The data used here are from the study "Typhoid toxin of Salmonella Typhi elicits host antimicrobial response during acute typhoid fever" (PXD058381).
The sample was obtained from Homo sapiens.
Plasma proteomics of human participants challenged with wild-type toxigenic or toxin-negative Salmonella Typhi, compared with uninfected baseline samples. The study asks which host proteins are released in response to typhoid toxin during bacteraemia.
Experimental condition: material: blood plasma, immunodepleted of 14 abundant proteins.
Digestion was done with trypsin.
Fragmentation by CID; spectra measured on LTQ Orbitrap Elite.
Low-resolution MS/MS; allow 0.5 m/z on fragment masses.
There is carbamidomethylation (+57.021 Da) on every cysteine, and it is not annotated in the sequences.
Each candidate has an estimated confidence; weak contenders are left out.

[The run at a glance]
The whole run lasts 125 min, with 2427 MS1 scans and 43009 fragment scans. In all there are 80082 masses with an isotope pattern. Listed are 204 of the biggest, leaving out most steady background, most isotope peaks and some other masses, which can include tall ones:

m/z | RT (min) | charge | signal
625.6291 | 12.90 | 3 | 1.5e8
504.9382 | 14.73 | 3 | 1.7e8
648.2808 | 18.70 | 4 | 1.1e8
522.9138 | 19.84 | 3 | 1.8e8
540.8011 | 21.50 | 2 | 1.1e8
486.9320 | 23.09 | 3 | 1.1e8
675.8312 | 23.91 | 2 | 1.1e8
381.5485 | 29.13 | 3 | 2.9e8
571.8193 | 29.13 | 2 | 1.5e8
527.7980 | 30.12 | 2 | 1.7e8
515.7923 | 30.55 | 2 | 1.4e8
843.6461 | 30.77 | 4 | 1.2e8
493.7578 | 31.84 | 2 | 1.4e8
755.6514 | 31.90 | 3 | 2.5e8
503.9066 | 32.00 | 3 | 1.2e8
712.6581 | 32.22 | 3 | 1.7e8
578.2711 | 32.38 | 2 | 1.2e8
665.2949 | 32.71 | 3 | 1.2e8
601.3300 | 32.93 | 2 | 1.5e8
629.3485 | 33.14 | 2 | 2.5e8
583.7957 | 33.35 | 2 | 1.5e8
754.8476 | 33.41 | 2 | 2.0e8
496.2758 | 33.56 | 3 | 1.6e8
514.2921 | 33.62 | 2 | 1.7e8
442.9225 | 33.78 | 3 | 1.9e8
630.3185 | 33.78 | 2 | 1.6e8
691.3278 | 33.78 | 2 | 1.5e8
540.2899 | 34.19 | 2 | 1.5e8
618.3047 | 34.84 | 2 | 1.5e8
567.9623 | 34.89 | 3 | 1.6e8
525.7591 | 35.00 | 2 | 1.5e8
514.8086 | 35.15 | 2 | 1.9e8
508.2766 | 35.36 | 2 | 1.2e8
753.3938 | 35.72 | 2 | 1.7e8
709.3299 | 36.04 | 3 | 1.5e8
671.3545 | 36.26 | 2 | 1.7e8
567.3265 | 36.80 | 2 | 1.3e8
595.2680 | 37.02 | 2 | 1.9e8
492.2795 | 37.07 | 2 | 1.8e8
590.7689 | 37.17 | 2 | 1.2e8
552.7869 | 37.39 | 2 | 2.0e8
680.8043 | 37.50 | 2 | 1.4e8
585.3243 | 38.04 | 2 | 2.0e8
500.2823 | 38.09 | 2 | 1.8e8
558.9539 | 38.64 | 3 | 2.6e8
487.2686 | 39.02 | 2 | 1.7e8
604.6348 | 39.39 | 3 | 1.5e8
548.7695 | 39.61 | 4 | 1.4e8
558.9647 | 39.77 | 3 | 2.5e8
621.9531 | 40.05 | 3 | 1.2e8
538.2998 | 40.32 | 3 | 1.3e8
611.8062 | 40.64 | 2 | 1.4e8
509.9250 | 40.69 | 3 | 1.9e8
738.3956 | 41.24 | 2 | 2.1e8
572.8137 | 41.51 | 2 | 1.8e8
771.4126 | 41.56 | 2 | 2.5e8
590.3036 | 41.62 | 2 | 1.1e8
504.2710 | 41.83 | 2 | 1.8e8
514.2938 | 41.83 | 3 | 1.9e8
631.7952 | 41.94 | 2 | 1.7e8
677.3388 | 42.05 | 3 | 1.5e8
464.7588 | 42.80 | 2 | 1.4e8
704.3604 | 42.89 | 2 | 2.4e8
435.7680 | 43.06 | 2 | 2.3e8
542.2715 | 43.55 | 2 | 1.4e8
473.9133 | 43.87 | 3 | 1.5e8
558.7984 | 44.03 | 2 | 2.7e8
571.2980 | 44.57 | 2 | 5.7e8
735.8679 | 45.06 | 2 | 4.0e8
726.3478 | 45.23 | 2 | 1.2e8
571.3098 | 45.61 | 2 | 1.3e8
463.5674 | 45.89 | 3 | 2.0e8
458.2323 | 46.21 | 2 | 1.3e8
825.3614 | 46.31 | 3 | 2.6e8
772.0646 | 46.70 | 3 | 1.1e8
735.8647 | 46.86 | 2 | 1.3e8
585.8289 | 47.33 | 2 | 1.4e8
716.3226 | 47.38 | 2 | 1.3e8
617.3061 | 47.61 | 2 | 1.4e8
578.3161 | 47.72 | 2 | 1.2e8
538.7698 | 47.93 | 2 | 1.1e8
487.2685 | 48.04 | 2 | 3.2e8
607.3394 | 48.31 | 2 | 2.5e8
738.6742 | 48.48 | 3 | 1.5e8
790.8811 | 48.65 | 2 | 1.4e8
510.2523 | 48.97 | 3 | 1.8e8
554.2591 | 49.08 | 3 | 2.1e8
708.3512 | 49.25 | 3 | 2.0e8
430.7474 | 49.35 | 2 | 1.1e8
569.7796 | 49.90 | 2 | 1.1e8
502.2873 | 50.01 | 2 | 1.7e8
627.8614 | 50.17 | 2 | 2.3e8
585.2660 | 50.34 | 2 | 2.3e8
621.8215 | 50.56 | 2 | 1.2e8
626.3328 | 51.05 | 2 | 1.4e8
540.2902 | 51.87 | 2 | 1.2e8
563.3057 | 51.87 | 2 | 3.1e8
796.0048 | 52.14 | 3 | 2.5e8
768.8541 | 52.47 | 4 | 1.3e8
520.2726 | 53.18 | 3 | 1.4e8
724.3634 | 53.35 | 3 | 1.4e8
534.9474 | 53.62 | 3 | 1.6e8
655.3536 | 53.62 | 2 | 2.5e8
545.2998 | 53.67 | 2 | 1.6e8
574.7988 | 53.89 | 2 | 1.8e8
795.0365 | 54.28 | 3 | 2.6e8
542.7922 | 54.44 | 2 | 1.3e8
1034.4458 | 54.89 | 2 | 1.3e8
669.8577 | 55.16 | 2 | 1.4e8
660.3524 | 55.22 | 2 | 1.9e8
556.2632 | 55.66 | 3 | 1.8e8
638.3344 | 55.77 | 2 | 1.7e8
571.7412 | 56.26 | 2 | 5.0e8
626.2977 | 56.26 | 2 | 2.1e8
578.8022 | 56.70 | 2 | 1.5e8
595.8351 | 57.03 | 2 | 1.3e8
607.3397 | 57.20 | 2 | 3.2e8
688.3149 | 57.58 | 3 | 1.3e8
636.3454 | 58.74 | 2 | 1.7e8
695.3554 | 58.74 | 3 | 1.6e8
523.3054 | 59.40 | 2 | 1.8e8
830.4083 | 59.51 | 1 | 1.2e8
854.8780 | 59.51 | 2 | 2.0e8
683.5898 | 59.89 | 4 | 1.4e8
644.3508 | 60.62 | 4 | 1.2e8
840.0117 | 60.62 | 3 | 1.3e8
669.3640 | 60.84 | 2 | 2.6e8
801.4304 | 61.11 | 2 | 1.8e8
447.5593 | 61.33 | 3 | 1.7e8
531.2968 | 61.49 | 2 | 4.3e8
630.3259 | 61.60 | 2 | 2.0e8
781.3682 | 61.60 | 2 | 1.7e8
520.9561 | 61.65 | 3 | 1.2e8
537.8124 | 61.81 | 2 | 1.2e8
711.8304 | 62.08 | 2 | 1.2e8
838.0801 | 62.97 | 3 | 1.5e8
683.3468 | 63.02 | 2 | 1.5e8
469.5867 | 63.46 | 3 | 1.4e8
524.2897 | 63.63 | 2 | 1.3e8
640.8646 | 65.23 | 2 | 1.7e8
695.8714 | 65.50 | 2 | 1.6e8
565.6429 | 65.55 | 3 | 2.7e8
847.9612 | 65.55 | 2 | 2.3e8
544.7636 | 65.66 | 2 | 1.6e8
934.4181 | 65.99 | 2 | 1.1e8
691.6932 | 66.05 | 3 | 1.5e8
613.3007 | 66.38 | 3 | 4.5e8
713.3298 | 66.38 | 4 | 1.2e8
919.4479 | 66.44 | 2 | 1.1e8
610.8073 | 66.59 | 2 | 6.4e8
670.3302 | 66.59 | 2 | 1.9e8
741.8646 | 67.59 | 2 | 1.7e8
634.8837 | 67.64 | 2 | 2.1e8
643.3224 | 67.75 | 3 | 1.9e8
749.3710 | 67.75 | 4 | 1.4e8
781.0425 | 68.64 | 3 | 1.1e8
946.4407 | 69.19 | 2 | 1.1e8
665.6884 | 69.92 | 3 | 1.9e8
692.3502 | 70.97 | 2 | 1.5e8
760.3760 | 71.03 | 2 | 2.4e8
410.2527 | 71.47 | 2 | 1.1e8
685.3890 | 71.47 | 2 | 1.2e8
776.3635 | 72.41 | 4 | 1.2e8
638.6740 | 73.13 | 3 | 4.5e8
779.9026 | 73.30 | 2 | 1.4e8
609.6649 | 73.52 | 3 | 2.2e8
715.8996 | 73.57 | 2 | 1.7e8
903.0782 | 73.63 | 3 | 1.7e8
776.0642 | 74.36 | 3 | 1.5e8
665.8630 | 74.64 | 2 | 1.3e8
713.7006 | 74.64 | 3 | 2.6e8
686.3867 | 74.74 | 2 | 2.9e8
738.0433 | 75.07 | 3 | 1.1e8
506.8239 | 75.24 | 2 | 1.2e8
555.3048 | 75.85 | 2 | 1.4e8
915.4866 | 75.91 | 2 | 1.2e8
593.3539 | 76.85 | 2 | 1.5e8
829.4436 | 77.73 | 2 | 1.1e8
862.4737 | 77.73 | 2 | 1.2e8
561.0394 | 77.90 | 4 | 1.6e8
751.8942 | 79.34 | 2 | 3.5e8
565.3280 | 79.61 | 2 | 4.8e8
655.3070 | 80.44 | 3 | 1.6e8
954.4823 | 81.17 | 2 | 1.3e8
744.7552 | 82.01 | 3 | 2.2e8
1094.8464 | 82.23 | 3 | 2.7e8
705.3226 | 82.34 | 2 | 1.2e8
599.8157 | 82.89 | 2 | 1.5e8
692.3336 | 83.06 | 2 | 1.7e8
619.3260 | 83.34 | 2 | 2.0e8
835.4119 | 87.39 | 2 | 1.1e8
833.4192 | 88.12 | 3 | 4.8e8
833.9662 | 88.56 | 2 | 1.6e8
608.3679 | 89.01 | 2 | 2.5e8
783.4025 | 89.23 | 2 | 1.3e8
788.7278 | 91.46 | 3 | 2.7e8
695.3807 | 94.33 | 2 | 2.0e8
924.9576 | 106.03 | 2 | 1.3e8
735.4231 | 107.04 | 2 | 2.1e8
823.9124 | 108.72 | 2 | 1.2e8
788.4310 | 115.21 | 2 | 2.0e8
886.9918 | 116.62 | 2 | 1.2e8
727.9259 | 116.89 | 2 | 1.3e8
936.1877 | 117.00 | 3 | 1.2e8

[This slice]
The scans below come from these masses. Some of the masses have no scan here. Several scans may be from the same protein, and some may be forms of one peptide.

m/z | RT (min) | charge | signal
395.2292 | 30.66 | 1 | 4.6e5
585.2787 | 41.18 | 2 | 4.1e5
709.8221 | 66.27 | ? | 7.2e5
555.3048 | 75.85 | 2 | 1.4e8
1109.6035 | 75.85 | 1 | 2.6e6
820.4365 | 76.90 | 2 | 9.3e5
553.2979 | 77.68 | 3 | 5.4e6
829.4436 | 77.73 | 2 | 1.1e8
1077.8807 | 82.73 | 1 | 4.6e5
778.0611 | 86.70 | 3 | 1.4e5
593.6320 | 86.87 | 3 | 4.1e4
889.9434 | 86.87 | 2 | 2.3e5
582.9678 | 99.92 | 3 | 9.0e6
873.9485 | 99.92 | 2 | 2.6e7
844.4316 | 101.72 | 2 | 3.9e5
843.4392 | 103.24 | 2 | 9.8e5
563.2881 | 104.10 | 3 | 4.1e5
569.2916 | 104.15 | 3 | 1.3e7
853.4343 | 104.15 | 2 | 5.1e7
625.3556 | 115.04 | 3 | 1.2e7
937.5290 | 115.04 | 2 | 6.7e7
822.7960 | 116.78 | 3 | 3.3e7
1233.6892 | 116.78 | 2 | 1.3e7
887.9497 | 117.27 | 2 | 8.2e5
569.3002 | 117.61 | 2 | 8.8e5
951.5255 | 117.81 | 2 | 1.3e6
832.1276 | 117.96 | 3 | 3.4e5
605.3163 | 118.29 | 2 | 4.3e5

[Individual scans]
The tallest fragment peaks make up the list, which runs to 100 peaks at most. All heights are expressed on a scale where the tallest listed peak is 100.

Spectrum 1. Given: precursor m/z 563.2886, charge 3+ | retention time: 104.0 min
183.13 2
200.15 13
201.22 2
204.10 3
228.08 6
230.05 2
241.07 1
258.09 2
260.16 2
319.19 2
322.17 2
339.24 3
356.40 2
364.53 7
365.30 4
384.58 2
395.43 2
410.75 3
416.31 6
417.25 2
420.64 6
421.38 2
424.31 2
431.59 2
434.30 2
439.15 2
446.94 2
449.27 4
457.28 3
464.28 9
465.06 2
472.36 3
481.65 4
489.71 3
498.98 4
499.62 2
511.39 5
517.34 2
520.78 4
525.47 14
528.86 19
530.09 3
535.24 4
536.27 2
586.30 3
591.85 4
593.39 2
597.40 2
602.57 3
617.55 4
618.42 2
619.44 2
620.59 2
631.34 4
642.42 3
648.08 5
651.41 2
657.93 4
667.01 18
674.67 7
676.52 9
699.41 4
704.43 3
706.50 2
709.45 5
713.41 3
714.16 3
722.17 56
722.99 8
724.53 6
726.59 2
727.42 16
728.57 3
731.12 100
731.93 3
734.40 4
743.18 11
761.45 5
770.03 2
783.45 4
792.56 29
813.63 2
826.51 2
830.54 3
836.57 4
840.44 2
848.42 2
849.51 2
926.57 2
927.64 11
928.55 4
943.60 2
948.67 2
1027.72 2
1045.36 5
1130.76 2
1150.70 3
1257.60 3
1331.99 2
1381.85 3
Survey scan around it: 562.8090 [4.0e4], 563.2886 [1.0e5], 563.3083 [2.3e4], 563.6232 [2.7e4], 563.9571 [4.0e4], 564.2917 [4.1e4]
Assigned peaks: 200.15 (a2), 204.10 (y2), 228.08 (b2), 339.24 (b3-17), 416.31 (y4), 417.25 (y4 M+1), 464.28 (y9^2), 528.86 (b9-18^2), 602.57 (y11^2), 631.34 (b5-17), 667.01 (y12^2), 676.52 (b12-18^2), 722.17 (y13-18^2), 727.42 (y7), 728.57 (y7 M+1), 731.12 (y13^2), 743.18 (b13^2), 761.45 (b6), 840.44 (y8), 848.42 (b7), 927.64 (y9), 928.55 (y9 M+1)
Call: NIQEYLSILTD[Dehydrated]PDGK - 50%; else NIQEYLSILT[Dehydrated]DPDGK - 30%; else something else - 20%
The site of the modification is ambiguous.

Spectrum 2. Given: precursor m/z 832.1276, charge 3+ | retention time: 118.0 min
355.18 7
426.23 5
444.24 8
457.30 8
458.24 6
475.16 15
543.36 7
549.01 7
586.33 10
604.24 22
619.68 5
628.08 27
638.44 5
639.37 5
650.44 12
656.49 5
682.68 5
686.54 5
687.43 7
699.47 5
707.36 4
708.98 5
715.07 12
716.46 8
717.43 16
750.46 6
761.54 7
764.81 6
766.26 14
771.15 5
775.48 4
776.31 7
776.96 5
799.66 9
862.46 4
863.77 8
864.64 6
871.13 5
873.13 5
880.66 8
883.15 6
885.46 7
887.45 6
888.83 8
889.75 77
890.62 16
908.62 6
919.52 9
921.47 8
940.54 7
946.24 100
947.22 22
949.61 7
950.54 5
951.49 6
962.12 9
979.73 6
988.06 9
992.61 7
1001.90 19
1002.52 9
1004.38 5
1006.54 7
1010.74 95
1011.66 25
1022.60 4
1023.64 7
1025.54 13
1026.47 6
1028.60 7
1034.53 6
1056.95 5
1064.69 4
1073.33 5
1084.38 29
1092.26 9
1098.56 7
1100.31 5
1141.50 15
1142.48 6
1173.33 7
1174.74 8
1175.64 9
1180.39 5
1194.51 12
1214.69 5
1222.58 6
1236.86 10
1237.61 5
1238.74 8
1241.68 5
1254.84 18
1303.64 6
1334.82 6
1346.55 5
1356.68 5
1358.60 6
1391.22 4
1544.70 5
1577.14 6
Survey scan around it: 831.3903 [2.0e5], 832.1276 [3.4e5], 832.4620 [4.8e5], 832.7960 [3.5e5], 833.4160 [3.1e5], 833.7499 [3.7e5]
Assigned peaks: 444.24 (y4), 457.30 (b4-18), 475.16 (b4), 586.33 (b5-18), 604.24 (b5), 628.08 (y11^2), 686.54 (y6), 717.43 (b6), 799.66 (y7), 880.66 (y16-18^2), 889.75 (y16^2), 946.24 (y17^2), 1010.74 (y18^2), 1084.38 (y19^2), 1141.50 (b10 or y20^2), 1174.74 (b21^2), 1254.84 (y11)
Call: [Formyl]-IADFELPTIIVPEQTIEIPSIK - 40%; else something else - 60%

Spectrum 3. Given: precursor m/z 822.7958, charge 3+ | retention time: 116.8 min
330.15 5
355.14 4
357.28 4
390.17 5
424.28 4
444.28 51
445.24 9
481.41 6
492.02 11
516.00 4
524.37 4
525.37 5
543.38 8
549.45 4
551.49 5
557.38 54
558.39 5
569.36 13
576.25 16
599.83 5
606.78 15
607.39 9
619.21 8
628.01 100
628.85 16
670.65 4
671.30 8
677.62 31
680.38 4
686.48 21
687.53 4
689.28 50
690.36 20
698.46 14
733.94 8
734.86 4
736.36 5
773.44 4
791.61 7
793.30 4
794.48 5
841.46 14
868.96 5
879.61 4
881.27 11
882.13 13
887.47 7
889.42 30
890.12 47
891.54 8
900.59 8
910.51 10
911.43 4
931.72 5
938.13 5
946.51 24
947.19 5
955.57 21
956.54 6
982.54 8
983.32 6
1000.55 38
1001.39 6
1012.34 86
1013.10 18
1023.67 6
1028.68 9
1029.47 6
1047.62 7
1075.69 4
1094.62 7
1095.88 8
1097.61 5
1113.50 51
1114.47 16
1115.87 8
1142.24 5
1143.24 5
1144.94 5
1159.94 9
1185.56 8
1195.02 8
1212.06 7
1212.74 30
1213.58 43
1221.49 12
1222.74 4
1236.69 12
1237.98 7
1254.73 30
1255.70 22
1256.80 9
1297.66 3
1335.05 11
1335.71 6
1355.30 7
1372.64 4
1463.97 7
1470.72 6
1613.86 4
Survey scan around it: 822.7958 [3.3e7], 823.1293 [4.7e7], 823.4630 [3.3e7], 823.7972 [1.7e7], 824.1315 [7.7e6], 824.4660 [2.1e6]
Assigned peaks: 444.28 (y4), 445.24 (y4 M+1), 557.38 (y5), 558.39 (y5 M+1), 576.25 (b5), 606.78 (b11^2), 628.01 (y11^2), 671.30 (b6-18), 677.62 (y12^2), 686.48 (y6), 687.53 (y6 M+1), 689.28 (b6), 690.36 (b6 M+1), 733.94 (y13^2), 841.46 (y15^2), 882.13 (b16-18^2), 887.47 (b8), 889.42 (y16^2), 900.59 (y8), 946.51 (b17-18^2 or y17^2), 955.57 (b17^2), 982.54 (b9-18), 1000.55 (b9), 1001.39 (b9 M+1), 1012.34 (b18^2), 1028.68 (y9), 1113.50 (b10), 1114.47 (b10 M+1), 1212.74 (b11), 1236.69 (y11-18), 1254.73 (y11), 1255.70 (y11 M+1)
Call: IADFELPTIIVPEQTIEIPSIK - 99%

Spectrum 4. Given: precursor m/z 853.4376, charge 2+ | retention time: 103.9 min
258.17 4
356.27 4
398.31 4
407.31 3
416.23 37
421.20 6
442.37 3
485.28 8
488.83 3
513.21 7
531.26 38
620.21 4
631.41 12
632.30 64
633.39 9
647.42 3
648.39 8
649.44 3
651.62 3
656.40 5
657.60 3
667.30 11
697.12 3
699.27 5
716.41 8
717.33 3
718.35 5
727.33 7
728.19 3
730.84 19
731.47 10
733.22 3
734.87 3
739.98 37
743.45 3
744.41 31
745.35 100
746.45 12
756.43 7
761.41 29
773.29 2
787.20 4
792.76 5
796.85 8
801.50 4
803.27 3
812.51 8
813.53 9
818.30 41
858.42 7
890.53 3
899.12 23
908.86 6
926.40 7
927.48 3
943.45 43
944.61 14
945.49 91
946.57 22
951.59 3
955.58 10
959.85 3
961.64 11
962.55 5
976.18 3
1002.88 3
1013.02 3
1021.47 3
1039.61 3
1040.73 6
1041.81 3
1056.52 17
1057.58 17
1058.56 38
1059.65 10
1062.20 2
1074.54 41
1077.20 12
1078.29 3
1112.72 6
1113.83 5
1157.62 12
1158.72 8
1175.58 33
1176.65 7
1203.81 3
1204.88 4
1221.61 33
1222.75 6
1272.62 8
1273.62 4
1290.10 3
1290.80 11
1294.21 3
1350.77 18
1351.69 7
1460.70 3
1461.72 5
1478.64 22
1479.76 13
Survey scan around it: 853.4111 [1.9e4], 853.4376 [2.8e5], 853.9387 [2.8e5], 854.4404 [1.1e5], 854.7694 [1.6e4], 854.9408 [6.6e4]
Assigned peaks: 356.27 (b3), 416.23 (y4), 485.28 (b4), 513.21 (y5-18), 531.26 (y5), 620.21 (a5), 631.41 (b5-17), 632.30 (y6), 633.39 (y6 M+1), 648.39 (b5), 649.44 (b5 M+1), 727.33 (y7-18), 728.19 (y7-18 M+1), 730.84 (y13-18^2), 739.98 (y13^2), 743.45 (b6-18), 744.41 (b6-17), 745.35 (y7), 746.45 (y7 M+1), 761.41 (b6), 858.42 (y8), 943.45 (b8-18), 944.61 (b8-18 M+1), 945.49 (y9), 946.57 (y9 M+1), 961.64 (b8), 962.55 (b8 M+1), 1056.52 (b9-18), 1057.58 (b9-17), 1058.56 (y10), 1059.65 (y10 M+1), 1074.54 (b9), 1157.62 (b10-18), 1175.58 (b10), 1176.65 (b10 M+1), 1221.61 (y11), 1222.75 (y11 M+1), 1272.62 (b11-18), 1290.80 (b11), 1350.77 (y12), 1351.69 (y12 M+1), 1460.70 (y13-18), 1461.72 (y13-17), 1478.64 (y13), 1479.76 (y13 M+1)
Call: NIQEYLSILTDPDGK - 99%

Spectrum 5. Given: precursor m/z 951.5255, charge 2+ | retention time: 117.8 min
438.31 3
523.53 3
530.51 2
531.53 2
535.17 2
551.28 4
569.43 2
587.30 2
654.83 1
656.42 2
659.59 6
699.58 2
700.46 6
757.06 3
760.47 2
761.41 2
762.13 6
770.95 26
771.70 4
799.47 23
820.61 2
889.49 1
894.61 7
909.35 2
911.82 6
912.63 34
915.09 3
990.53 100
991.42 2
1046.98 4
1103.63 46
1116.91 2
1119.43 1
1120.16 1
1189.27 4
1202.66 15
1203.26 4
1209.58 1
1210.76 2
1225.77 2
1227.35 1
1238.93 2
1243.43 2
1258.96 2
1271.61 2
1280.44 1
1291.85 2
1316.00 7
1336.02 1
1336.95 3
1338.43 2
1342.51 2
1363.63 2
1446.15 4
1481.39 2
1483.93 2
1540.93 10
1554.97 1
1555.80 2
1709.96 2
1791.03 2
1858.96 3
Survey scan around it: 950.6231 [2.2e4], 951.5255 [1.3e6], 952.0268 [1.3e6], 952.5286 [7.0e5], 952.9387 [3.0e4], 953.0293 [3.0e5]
Assigned peaks: 587.30 (b6), 659.59 (y6), 700.46 (b7), 762.13 (y15-18^2), 770.95 (y15^2), 799.47 (b8), 894.61 (b9-18), 912.63 (b9), 990.53 (y9), 991.42 (y9 M+1), 1103.63 (y10), 1202.66 (y11), 1225.77 (b12-18), 1316.00 (y12), 1540.93 (y15), 1555.80 (b15)
Call: [Formyl]-FSVPAGIVIPSFQALTAR - 80%; else FS[Formyl]VPAGIVIPSFQALTAR - 5%
The site of the modification is ambiguous.

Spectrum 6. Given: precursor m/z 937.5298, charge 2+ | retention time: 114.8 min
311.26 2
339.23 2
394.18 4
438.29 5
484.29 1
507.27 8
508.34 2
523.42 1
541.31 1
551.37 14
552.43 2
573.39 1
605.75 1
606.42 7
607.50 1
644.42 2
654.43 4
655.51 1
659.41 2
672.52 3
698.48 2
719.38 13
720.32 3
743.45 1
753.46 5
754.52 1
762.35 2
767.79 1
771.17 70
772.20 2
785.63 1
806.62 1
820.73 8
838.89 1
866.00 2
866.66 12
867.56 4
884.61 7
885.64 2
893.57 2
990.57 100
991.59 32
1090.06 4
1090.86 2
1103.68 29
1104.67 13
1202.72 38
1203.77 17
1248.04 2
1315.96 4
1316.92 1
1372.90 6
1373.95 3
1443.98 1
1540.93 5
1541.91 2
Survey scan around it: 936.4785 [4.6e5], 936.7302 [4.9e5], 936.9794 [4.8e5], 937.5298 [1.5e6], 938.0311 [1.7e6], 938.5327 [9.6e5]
Assigned peaks: 654.43 (b7-18), 655.51 (b7-18 M+1), 659.41 (y6), 672.52 (b7), 753.46 (b8-18), 754.52 (b8-18 M+1), 771.17 (y15^2), 820.73 (y16^2), 866.66 (b9-18), 884.61 (b9), 885.64 (b9 M+1), 893.57 (y8), 990.57 (y9), 991.59 (y9 M+1), 1103.68 (y10), 1104.67 (y10 M+1), 1202.72 (y11), 1203.77 (y11 M+1), 1315.96 (y12), 1316.92 (y12 M+1), 1372.90 (y13), 1373.95 (y13 M+1), 1540.93 (y15), 1541.91 (y15 M+1)
Call: FSVPAGIVIPSFQALTAR - 99%

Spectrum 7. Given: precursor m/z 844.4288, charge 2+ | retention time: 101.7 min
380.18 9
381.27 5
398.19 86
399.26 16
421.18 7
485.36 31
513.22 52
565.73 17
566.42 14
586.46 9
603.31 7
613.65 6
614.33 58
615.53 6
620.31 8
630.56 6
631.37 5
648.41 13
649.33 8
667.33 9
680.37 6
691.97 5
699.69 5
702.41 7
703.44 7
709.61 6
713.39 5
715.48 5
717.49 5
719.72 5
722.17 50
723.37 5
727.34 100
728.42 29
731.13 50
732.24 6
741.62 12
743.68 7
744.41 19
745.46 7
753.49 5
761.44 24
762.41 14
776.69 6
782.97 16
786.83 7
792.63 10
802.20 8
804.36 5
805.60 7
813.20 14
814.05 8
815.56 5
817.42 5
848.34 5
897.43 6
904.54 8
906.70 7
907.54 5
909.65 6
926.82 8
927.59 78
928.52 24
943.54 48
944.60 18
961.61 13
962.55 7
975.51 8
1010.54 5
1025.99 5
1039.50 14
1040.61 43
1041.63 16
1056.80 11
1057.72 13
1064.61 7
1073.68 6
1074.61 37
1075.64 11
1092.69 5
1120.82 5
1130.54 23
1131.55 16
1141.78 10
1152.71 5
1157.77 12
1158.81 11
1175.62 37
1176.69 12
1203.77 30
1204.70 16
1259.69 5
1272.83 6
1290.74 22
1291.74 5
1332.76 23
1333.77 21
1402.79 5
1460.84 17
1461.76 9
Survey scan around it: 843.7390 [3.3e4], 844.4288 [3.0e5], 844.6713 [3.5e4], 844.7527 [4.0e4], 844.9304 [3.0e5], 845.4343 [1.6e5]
Relative to scan 4, this peptide measures about 18.02 Da lighter. The peaks in common include that scan's b4, b5, b6, b8, b9, b10 and b11. Moved by the same mass: scan 4's y4 to 398.19, y5 to 513.22, y6 to 614.33, y7 to 727.34, y9 to 927.59.
Assigned peaks: 380.18 (y4-18), 398.19 (y4), 399.26 (y4 M+1), 485.36 (b4), 513.22 (y5), 614.33 (y6), 615.53 (y6 M+1), 620.31 (a5), 648.41 (b5), 727.34 (y7), 728.42 (y7 M+1), 731.13 (y13^2), 744.41 (b6-17), 745.46 (b6-17 M+1), 761.44 (b6), 762.41 (b6 M+1), 848.34 (b7), 909.65 (y9-18), 927.59 (y9), 928.52 (y9 M+1), 943.54 (b8-18), 944.60 (b8-18 M+1), 961.61 (b8), 962.55 (b8 M+1), 1040.61 (y10), 1041.63 (y10 M+1), 1057.72 (b9-17), 1074.61 (b9), 1075.64 (b9 M+1), 1157.77 (b10-18), 1158.81 (b10-18 M+1), 1175.62 (b10), 1176.69 (b10 M+1), 1203.77 (y11), 1204.70 (y11 M+1), 1272.83 (b11-18), 1290.74 (b11), 1291.74 (b11 M+1), 1332.76 (y12), 1333.77 (y12 M+1), 1460.84 (y13), 1461.76 (y13 M+1)
Call: NIQEYLSILTDPD[Dehydrated]GK - 85%; else something else - 15%

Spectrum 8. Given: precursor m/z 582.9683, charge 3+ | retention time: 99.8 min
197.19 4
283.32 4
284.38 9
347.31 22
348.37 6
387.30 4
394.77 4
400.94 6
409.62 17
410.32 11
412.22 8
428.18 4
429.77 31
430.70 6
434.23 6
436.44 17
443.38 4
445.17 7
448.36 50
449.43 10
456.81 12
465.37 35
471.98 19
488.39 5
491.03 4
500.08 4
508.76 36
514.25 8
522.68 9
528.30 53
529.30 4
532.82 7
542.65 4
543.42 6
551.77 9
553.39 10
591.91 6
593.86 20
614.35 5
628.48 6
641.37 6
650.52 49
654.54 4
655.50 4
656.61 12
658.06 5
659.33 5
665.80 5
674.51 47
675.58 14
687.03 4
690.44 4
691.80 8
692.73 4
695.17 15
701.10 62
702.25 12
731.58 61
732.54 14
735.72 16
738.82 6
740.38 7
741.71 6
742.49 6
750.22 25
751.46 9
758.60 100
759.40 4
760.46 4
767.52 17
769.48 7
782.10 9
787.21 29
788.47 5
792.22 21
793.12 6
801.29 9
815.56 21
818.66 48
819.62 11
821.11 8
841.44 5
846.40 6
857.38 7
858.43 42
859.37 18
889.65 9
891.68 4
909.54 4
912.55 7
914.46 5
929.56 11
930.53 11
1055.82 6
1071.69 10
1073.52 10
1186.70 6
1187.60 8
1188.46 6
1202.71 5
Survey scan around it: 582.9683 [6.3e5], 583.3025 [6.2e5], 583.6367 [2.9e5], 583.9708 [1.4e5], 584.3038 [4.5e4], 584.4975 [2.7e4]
Assigned peaks: 197.19 (b2-17), 347.31 (y3), 429.77 (b7^2), 436.44 (y9-18^2), 448.36 (y4), 449.43 (y4 M+1), 465.37 (b8^2), 471.98 (y10-18^2), 508.76 (b9^2), 528.30 (b10-18^2), 543.42 (y5-18), 593.86 (b11^2), 650.52 (b12^2), 674.51 (y6), 675.58 (y6 M+1), 701.10 (b13^2), 731.58 (y7), 732.54 (y7 M+1), 758.60 (y14-18^2), 767.52 (y14^2), 769.48 (b6-18), 801.29 (b15^2), 815.56 (y15-18^2), 818.66 (y8), 819.62 (y8 M+1), 841.44 (b7-17), 858.43 (b7), 859.37 (b7 M+1), 889.65 (y9), 929.56 (b8), 1071.69 (y11-18), 1073.52 (b10), 1186.70 (b11)
Call: VNWEEEAASGLLTSLK - 99%

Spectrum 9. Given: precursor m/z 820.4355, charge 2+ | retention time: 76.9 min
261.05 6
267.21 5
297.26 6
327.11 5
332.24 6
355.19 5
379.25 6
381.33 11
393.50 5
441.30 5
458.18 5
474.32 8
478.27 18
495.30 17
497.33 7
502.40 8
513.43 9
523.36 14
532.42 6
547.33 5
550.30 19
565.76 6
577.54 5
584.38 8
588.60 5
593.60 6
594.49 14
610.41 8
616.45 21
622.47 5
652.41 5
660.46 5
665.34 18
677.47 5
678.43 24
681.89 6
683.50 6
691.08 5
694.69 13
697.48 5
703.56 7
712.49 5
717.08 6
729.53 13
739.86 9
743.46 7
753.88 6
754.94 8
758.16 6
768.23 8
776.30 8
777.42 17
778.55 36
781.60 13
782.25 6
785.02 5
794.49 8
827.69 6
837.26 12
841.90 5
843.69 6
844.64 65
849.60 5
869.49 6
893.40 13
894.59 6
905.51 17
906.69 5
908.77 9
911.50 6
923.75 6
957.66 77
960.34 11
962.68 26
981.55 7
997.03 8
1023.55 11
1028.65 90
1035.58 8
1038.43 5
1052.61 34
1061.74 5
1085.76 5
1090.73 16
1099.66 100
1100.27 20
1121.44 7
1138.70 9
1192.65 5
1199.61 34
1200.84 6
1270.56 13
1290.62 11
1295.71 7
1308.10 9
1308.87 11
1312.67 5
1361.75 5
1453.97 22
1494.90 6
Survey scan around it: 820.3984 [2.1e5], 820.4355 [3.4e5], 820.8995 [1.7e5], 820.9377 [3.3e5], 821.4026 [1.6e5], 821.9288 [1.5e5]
Assigned peaks: 332.24 (y3), 502.40 (y5), 513.43 (a6), 523.36 (b6-18), 584.38 (a7), 594.49 (b7-18), 616.45 (y6), 665.34 (b8-18), 683.50 (b8), 712.49 (y7-17), 729.53 (y7), 778.55 (b9-18), 844.64 (y8), 911.50 (b10), 957.66 (y9), 1028.65 (y10), 1099.66 (y11), 1138.70 (b12), 1192.65 (b13-17), 1308.87 (b14), 1361.75 (b15-18), 1453.97 (y15)
Call: SVSD[Dehydrated]GIAALDLNAVANK - 55%; else SVS[Dehydrated]DGIAALDLNAVANK - 25%; else S[Dehydrated]VSDGIAALDLNAVANK - 10%
The site of the modification is ambiguous.

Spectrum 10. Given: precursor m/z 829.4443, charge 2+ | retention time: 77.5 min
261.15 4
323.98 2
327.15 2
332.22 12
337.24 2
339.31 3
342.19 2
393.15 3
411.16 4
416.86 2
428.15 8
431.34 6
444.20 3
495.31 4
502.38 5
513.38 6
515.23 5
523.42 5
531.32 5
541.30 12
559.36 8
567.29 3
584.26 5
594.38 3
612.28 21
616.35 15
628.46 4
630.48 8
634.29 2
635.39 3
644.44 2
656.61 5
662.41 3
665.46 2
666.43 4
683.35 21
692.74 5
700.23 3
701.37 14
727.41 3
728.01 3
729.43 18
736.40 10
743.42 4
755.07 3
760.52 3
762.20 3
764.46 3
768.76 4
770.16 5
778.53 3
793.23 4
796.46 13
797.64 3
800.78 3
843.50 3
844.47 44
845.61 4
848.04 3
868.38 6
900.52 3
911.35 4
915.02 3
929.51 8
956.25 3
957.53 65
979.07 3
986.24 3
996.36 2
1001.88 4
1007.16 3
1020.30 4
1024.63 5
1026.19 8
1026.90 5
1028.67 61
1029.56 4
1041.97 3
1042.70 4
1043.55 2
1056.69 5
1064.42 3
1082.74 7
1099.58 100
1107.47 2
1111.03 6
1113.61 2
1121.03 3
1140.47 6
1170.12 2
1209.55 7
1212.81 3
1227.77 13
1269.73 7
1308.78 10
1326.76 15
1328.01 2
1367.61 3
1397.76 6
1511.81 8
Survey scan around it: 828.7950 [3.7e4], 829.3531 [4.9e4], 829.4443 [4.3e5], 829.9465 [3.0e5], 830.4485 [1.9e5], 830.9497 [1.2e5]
Assigned peaks: 261.15 (y2), 332.22 (y3), 428.15 (b5-18), 431.34 (y4), 502.38 (y5), 531.32 (a6), 541.30 (b6-18), 559.36 (b6), 612.28 (b7-18), 616.35 (y6), 630.48 (b7), 683.35 (b8-18), 701.37 (b8), 729.43 (y7), 736.40 (y15^2), 796.46 (b9-18), 797.64 (b9-18 M+1), 844.47 (y8), 845.61 (y8 M+1), 929.51 (b10), 957.53 (y9), 1024.63 (b11-18), 1028.67 (y10), 1029.56 (y10 M+1), 1042.70 (b11), 1043.55 (b11 M+1), 1099.58 (y11), 1209.55 (b13-18), 1212.81 (y12), 1227.77 (b13), 1269.73 (y13), 1308.78 (b14-18), 1326.76 (b14), 1397.76 (b15), 1511.81 (b16)
Call: SVSDGIAALDLNAVANK - 99%

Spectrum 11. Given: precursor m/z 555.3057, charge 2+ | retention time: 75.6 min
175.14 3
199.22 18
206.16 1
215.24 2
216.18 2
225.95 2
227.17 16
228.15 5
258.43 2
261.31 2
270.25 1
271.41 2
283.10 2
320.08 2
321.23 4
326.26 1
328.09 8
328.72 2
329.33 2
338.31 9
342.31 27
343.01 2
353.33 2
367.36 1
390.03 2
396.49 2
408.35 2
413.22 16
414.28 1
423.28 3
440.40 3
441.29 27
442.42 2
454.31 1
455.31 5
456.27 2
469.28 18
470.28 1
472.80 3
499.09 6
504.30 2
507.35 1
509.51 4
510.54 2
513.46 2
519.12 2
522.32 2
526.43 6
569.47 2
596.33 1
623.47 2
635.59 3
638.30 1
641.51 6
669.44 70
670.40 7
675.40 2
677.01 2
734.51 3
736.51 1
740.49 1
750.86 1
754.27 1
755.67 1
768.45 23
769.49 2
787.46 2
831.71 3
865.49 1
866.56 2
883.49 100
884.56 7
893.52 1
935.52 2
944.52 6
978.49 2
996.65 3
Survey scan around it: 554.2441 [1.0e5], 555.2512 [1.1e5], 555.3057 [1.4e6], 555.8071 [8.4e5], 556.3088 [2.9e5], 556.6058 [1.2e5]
Assigned peaks: 175.14 (y1), 199.22 (a2), 227.17 (b2), 321.23 (y2-17), 338.31 (y2), 342.31 (b3), 423.28 (b4-18), 441.29 (b4), 469.28 (y3), 470.28 (y3 M+1), 526.43 (a5), 623.47 (b6-18), 641.51 (b6), 669.44 (y5), 670.40 (y5 M+1), 768.45 (y6), 769.49 (y6 M+1), 866.56 (y7-17), 883.49 (y7), 884.56 (y7 M+1), 935.52 (b8), 978.49 (y8-18), 996.65 (y8)
Call: LIDVISMYR - 99%

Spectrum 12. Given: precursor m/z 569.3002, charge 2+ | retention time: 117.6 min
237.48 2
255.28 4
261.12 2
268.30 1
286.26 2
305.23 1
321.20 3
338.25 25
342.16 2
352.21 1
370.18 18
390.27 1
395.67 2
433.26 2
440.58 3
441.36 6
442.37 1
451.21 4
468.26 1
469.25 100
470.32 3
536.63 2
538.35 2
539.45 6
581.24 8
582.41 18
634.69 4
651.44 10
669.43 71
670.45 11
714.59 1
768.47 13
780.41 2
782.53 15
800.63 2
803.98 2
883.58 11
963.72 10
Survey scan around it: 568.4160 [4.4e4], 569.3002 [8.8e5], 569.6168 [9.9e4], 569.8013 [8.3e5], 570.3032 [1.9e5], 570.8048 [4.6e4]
Against scan 11, this peptide measures about 27.99 Da heavier. Shared peaks include that scan's y2, y3, y5, y6 and y7. Shifted by that mass: that scan's b2 to 255.28, b3 to 370.18, b8 to 963.72.
Assigned peaks: 255.28 (b2), 321.20 (y2-17), 338.25 (y2), 370.18 (b3), 441.36 (a4), 469.25 (y3), 470.32 (y3 M+1), 538.35 (y4-18), 582.41 (b5), 651.44 (b6-18), 669.43 (y5), 670.45 (y5 M+1), 768.47 (y6), 782.53 (b7-18), 883.58 (y7), 963.72 (b8)
Call: [Formyl]-LIDVISMYR - 90%

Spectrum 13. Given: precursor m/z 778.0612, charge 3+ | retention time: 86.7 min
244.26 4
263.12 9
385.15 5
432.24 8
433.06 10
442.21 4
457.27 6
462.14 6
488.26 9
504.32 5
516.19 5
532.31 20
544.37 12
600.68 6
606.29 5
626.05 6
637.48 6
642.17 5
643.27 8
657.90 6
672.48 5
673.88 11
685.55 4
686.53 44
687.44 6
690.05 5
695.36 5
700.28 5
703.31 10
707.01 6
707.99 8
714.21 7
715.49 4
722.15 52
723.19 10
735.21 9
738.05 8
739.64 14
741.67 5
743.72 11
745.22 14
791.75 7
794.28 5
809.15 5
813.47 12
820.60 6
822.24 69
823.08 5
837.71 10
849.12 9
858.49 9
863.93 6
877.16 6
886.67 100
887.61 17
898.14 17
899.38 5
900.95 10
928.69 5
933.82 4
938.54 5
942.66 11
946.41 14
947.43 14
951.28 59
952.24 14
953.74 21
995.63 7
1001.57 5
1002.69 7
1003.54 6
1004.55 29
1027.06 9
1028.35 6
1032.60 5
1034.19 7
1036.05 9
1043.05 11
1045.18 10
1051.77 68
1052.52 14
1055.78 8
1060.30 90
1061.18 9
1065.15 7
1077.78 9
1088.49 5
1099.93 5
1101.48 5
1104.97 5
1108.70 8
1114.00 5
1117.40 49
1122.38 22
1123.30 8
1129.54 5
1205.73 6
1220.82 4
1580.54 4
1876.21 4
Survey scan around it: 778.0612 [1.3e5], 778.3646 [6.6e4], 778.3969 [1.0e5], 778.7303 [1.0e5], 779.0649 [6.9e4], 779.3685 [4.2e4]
Assigned peaks: 244.26 (y2), 432.24 (b3), 457.27 (y4), 544.37 (b10-18^2 or b4-17), 686.53 (y13^2), 700.28 (y6), 707.99 (b13-18^2), 722.15 (y14^2), 745.22 (y20^3), 813.47 (y7), 822.24 (y16^2), 886.67 (y17^2), 938.54 (b17^2), 951.28 (y18^2), 995.63 (b18^2), 1001.57 (y9), 1036.05 (b19-18^2), 1045.18 (b19^2), 1060.30 (y19^2), 1117.40 (y20^2)
Call: VNW[Dioxidation]EEEAASGLLTSLKDNVPK - 90%

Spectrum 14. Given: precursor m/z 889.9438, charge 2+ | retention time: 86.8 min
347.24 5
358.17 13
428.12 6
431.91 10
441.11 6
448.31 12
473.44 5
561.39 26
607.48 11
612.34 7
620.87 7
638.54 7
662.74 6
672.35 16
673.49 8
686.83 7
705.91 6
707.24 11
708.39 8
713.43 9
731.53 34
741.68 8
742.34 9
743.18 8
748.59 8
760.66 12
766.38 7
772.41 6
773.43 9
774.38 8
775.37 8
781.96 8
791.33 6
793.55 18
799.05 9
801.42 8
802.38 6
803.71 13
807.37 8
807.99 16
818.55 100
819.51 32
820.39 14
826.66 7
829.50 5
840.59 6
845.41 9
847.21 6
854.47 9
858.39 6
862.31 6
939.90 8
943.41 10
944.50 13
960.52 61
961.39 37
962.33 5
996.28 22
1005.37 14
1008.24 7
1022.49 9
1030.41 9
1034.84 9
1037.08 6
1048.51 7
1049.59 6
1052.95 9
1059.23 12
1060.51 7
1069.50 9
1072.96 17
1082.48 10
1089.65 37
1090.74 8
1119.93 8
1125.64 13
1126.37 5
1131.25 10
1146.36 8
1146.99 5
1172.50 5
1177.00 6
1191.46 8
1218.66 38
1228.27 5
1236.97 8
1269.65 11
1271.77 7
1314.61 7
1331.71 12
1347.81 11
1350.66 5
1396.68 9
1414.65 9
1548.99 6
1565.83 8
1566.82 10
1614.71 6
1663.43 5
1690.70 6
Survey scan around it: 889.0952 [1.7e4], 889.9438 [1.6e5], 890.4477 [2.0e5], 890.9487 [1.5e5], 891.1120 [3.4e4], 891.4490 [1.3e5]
Relative to scan 8, the neutral mass is about 31.99 Da heavier. Shared peaks include that scan's y3, y4, y7 and y8.
Assigned peaks: 347.24 (y3), 448.31 (y4), 561.39 (y5), 672.35 (b5-18), 673.49 (b5-18 M+1), 713.43 (y7-18), 731.53 (y7), 791.33 (a6), 801.42 (b6-18 or y8-17), 818.55 (y8), 819.51 (y8 M+1), 840.59 (y15^2), 862.31 (a7), 943.41 (b8-18), 944.50 (b8-17), 960.52 (y10), 1030.41 (b9-18), 1048.51 (b9), 1089.65 (y11), 1090.74 (y11 M+1), 1218.66 (y12), 1314.61 (b12-17), 1331.71 (b12), 1347.81 (y13), 1414.65 (b13-18), 1565.83 (y14), 1614.71 (b15-18)
Call: VNW[Dioxidation]EEEAASGLLTSLK - 90%

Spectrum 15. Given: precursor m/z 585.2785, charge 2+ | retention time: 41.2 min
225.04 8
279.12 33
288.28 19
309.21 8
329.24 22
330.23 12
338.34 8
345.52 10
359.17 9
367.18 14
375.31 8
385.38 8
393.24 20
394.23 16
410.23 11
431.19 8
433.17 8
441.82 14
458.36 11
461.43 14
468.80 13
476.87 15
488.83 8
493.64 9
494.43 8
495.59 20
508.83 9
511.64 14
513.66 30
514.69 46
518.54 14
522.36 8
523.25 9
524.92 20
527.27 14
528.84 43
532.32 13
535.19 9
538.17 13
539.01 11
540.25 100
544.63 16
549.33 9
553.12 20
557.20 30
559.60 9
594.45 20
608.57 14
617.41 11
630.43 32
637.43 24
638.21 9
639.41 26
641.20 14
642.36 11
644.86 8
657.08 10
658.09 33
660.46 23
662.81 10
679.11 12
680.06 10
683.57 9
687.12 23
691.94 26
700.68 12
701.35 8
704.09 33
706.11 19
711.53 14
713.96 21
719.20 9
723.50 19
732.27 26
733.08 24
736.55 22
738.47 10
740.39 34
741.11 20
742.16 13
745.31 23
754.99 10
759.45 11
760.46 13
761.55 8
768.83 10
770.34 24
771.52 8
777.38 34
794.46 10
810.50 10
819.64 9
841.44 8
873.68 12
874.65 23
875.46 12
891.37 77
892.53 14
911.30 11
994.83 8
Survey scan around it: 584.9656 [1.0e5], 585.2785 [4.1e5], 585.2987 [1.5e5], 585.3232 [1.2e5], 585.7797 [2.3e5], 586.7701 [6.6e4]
Assigned peaks: 225.04 (b2-17), 279.12 (y2), 329.24 (b3), 375.31 (y3-18), 393.24 (y3), 523.25 (y4-17), 540.25 (y4), 630.43 (b6), 639.41 (y5), 740.39 (y6), 759.45 (b7-18), 777.38 (b7), 841.44 (y7), 891.37 (b8), 892.53 (b8 M+1)
Call: LQSTTVM[Oxidation]NPY - 99%

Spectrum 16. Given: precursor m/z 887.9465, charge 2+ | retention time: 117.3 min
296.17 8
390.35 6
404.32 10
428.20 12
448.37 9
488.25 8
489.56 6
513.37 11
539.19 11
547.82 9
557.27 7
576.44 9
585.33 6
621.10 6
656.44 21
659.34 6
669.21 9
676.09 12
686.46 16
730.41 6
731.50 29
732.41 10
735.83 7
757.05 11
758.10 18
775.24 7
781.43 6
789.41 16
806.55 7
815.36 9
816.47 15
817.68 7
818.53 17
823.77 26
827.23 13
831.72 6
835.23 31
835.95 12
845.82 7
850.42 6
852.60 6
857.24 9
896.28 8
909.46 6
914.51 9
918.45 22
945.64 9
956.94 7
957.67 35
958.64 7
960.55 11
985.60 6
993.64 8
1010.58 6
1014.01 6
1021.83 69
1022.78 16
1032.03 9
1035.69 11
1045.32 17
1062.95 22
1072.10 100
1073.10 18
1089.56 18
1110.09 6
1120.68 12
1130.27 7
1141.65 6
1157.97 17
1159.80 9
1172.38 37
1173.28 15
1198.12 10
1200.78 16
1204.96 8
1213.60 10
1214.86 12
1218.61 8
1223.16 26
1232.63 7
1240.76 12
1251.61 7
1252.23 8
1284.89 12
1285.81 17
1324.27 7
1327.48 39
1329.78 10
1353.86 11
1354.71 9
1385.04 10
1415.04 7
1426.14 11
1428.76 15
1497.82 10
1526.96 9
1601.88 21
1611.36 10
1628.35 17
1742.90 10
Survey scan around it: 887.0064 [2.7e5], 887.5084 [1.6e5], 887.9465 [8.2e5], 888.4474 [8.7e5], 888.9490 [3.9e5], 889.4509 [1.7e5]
Relative to scan 8, the neutral mass is about 28.00 Da heavier. Shared peaks include scan 8's y4, y7 and y8. Moved by the same mass: scan 8's b8 to 957.67.
Assigned peaks: 428.20 (b3), 448.37 (y4), 539.19 (b4-18), 557.27 (b4), 656.44 (y6-18), 669.21 (b5-17), 686.46 (b5), 731.50 (y7), 732.41 (y7 M+1), 815.36 (b6), 818.53 (y8), 957.67 (b8), 958.64 (b8 M+1), 960.55 (y10), 1089.56 (y11), 1218.61 (y12), 1327.48 (b12), 1329.78 (y13-18), 1428.76 (b13), 1497.82 (b14-18)
Call: [Formyl]-VNWEEEAASGLLTSLK - 90%

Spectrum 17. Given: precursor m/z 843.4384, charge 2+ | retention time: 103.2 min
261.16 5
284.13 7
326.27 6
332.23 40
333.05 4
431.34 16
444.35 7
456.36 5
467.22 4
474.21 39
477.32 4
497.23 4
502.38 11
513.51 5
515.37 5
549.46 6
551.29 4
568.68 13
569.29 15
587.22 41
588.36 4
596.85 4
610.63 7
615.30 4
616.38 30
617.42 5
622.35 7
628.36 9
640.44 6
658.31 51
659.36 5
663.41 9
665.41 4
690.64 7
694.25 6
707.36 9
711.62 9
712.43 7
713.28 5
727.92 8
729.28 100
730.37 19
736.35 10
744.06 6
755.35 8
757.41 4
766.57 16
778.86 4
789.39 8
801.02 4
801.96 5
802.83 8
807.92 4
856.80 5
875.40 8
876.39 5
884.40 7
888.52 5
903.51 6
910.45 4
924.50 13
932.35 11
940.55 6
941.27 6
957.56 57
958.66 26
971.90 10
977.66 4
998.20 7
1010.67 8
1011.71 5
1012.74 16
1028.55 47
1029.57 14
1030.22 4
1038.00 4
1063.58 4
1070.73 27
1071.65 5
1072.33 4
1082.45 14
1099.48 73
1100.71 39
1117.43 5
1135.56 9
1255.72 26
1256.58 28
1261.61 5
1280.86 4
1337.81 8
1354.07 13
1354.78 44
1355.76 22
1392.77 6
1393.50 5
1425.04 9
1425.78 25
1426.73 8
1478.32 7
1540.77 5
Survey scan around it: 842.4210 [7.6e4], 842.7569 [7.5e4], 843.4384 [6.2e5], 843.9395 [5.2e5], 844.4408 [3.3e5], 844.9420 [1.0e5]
Relative to scan 10, this peptide measures about 27.99 Da heavier. Shared peaks include scan 10's y3, y4, y5, y6, y9, y10, y11 and y15^2. Moved by the same mass: that scan's b6 to 587.22, b7 to 658.31, b11 to 1070.73, b13 to 1255.72, b14 to 1354.78.
Assigned peaks: 261.16 (y2), 284.13 (b3-18), 332.23 (y3), 431.34 (y4), 474.21 (b5), 502.38 (y5), 569.29 (b6-18), 587.22 (b6), 588.36 (b6 M+1), 616.38 (y6), 617.42 (y6 M+1), 640.44 (b7-18), 658.31 (b7), 659.36 (b7 M+1), 729.28 (b8 or y7), 736.35 (y15^2), 957.56 (y9), 958.66 (y9 M+1), 1010.67 (y10-18), 1028.55 (y10), 1029.57 (y10 M+1), 1070.73 (b11), 1071.65 (b11 M+1), 1099.48 (y11), 1255.72 (b13), 1337.81 (b14-17), 1354.78 (b14), 1355.76 (b14 M+1), 1425.78 (b15), 1426.73 (b15 M+1)
Call: [Formyl]-SVSDGIAALDLNAVANK - 90%

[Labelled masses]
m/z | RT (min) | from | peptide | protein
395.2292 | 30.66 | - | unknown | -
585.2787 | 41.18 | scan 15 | LQSTTVM[Oxidation]NPY | APOB
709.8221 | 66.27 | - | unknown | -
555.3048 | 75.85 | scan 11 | LIDVISMYR | APOB
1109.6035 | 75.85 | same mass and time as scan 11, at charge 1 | LIDVISMYR | APOB
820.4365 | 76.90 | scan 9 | SVSD[Dehydrated]GIAALDLNAVANK (site uncertain) | APOB
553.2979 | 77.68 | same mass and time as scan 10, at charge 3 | SVSDGIAALDLNAVANK | APOB
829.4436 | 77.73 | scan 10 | SVSDGIAALDLNAVANK | APOB
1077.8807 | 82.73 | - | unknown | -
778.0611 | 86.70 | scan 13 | VNW[Dioxidation]EEEAASGLLTSLKDNVPK | APOB
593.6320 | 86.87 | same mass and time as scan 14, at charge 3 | VNW[Dioxidation]EEEAASGLLTSLK | APOB
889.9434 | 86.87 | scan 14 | VNW[Dioxidation]EEEAASGLLTSLK | APOB
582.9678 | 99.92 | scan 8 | VNWEEEAASGLLTSLK | APOB
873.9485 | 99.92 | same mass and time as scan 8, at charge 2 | VNWEEEAASGLLTSLK | APOB
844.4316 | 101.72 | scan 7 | NIQEYLSILTDPD[Dehydrated]GK | APOB
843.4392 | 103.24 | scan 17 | [Formyl]-SVSDGIAALDLNAVANK | APOB
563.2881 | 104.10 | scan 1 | NIQEYLSILTD[Dehydrated]PDGK (site uncertain) | APOB
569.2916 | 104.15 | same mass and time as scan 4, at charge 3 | NIQEYLSILTDPDGK | APOB
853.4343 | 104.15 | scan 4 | NIQEYLSILTDPDGK | APOB
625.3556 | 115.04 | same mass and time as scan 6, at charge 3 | FSVPAGIVIPSFQALTAR | APOB
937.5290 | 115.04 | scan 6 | FSVPAGIVIPSFQALTAR | APOB
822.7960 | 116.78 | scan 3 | IADFELPTIIVPEQTIEIPSIK | APOB
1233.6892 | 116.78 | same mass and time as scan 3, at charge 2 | IADFELPTIIVPEQTIEIPSIK | APOB
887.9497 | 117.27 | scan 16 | [Formyl]-VNWEEEAASGLLTSLK | APOB
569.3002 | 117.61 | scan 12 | [Formyl]-LIDVISMYR | APOB
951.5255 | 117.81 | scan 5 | [Formyl]-FSVPAGIVIPSFQALTAR (site uncertain) | APOB
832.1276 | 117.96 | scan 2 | [Formyl]-IADFELPTIIVPEQTIEIPSIK (only a guess) | APOB, if the peptide is right
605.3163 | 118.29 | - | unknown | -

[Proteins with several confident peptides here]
- Scans 1, 3, 4, 5, 6, 7, 8, 9, 10, 11, 12, 13, 14, 15, 16 and 17: 8 peptides of Apolipoprotein B-100 (APOB, P04114). These scans cover residues 3830-3886, 4056-4076, 4262-4270, 4447-4461 and 4542-4551 of its 4563 residues. Scan 2 may belong here too.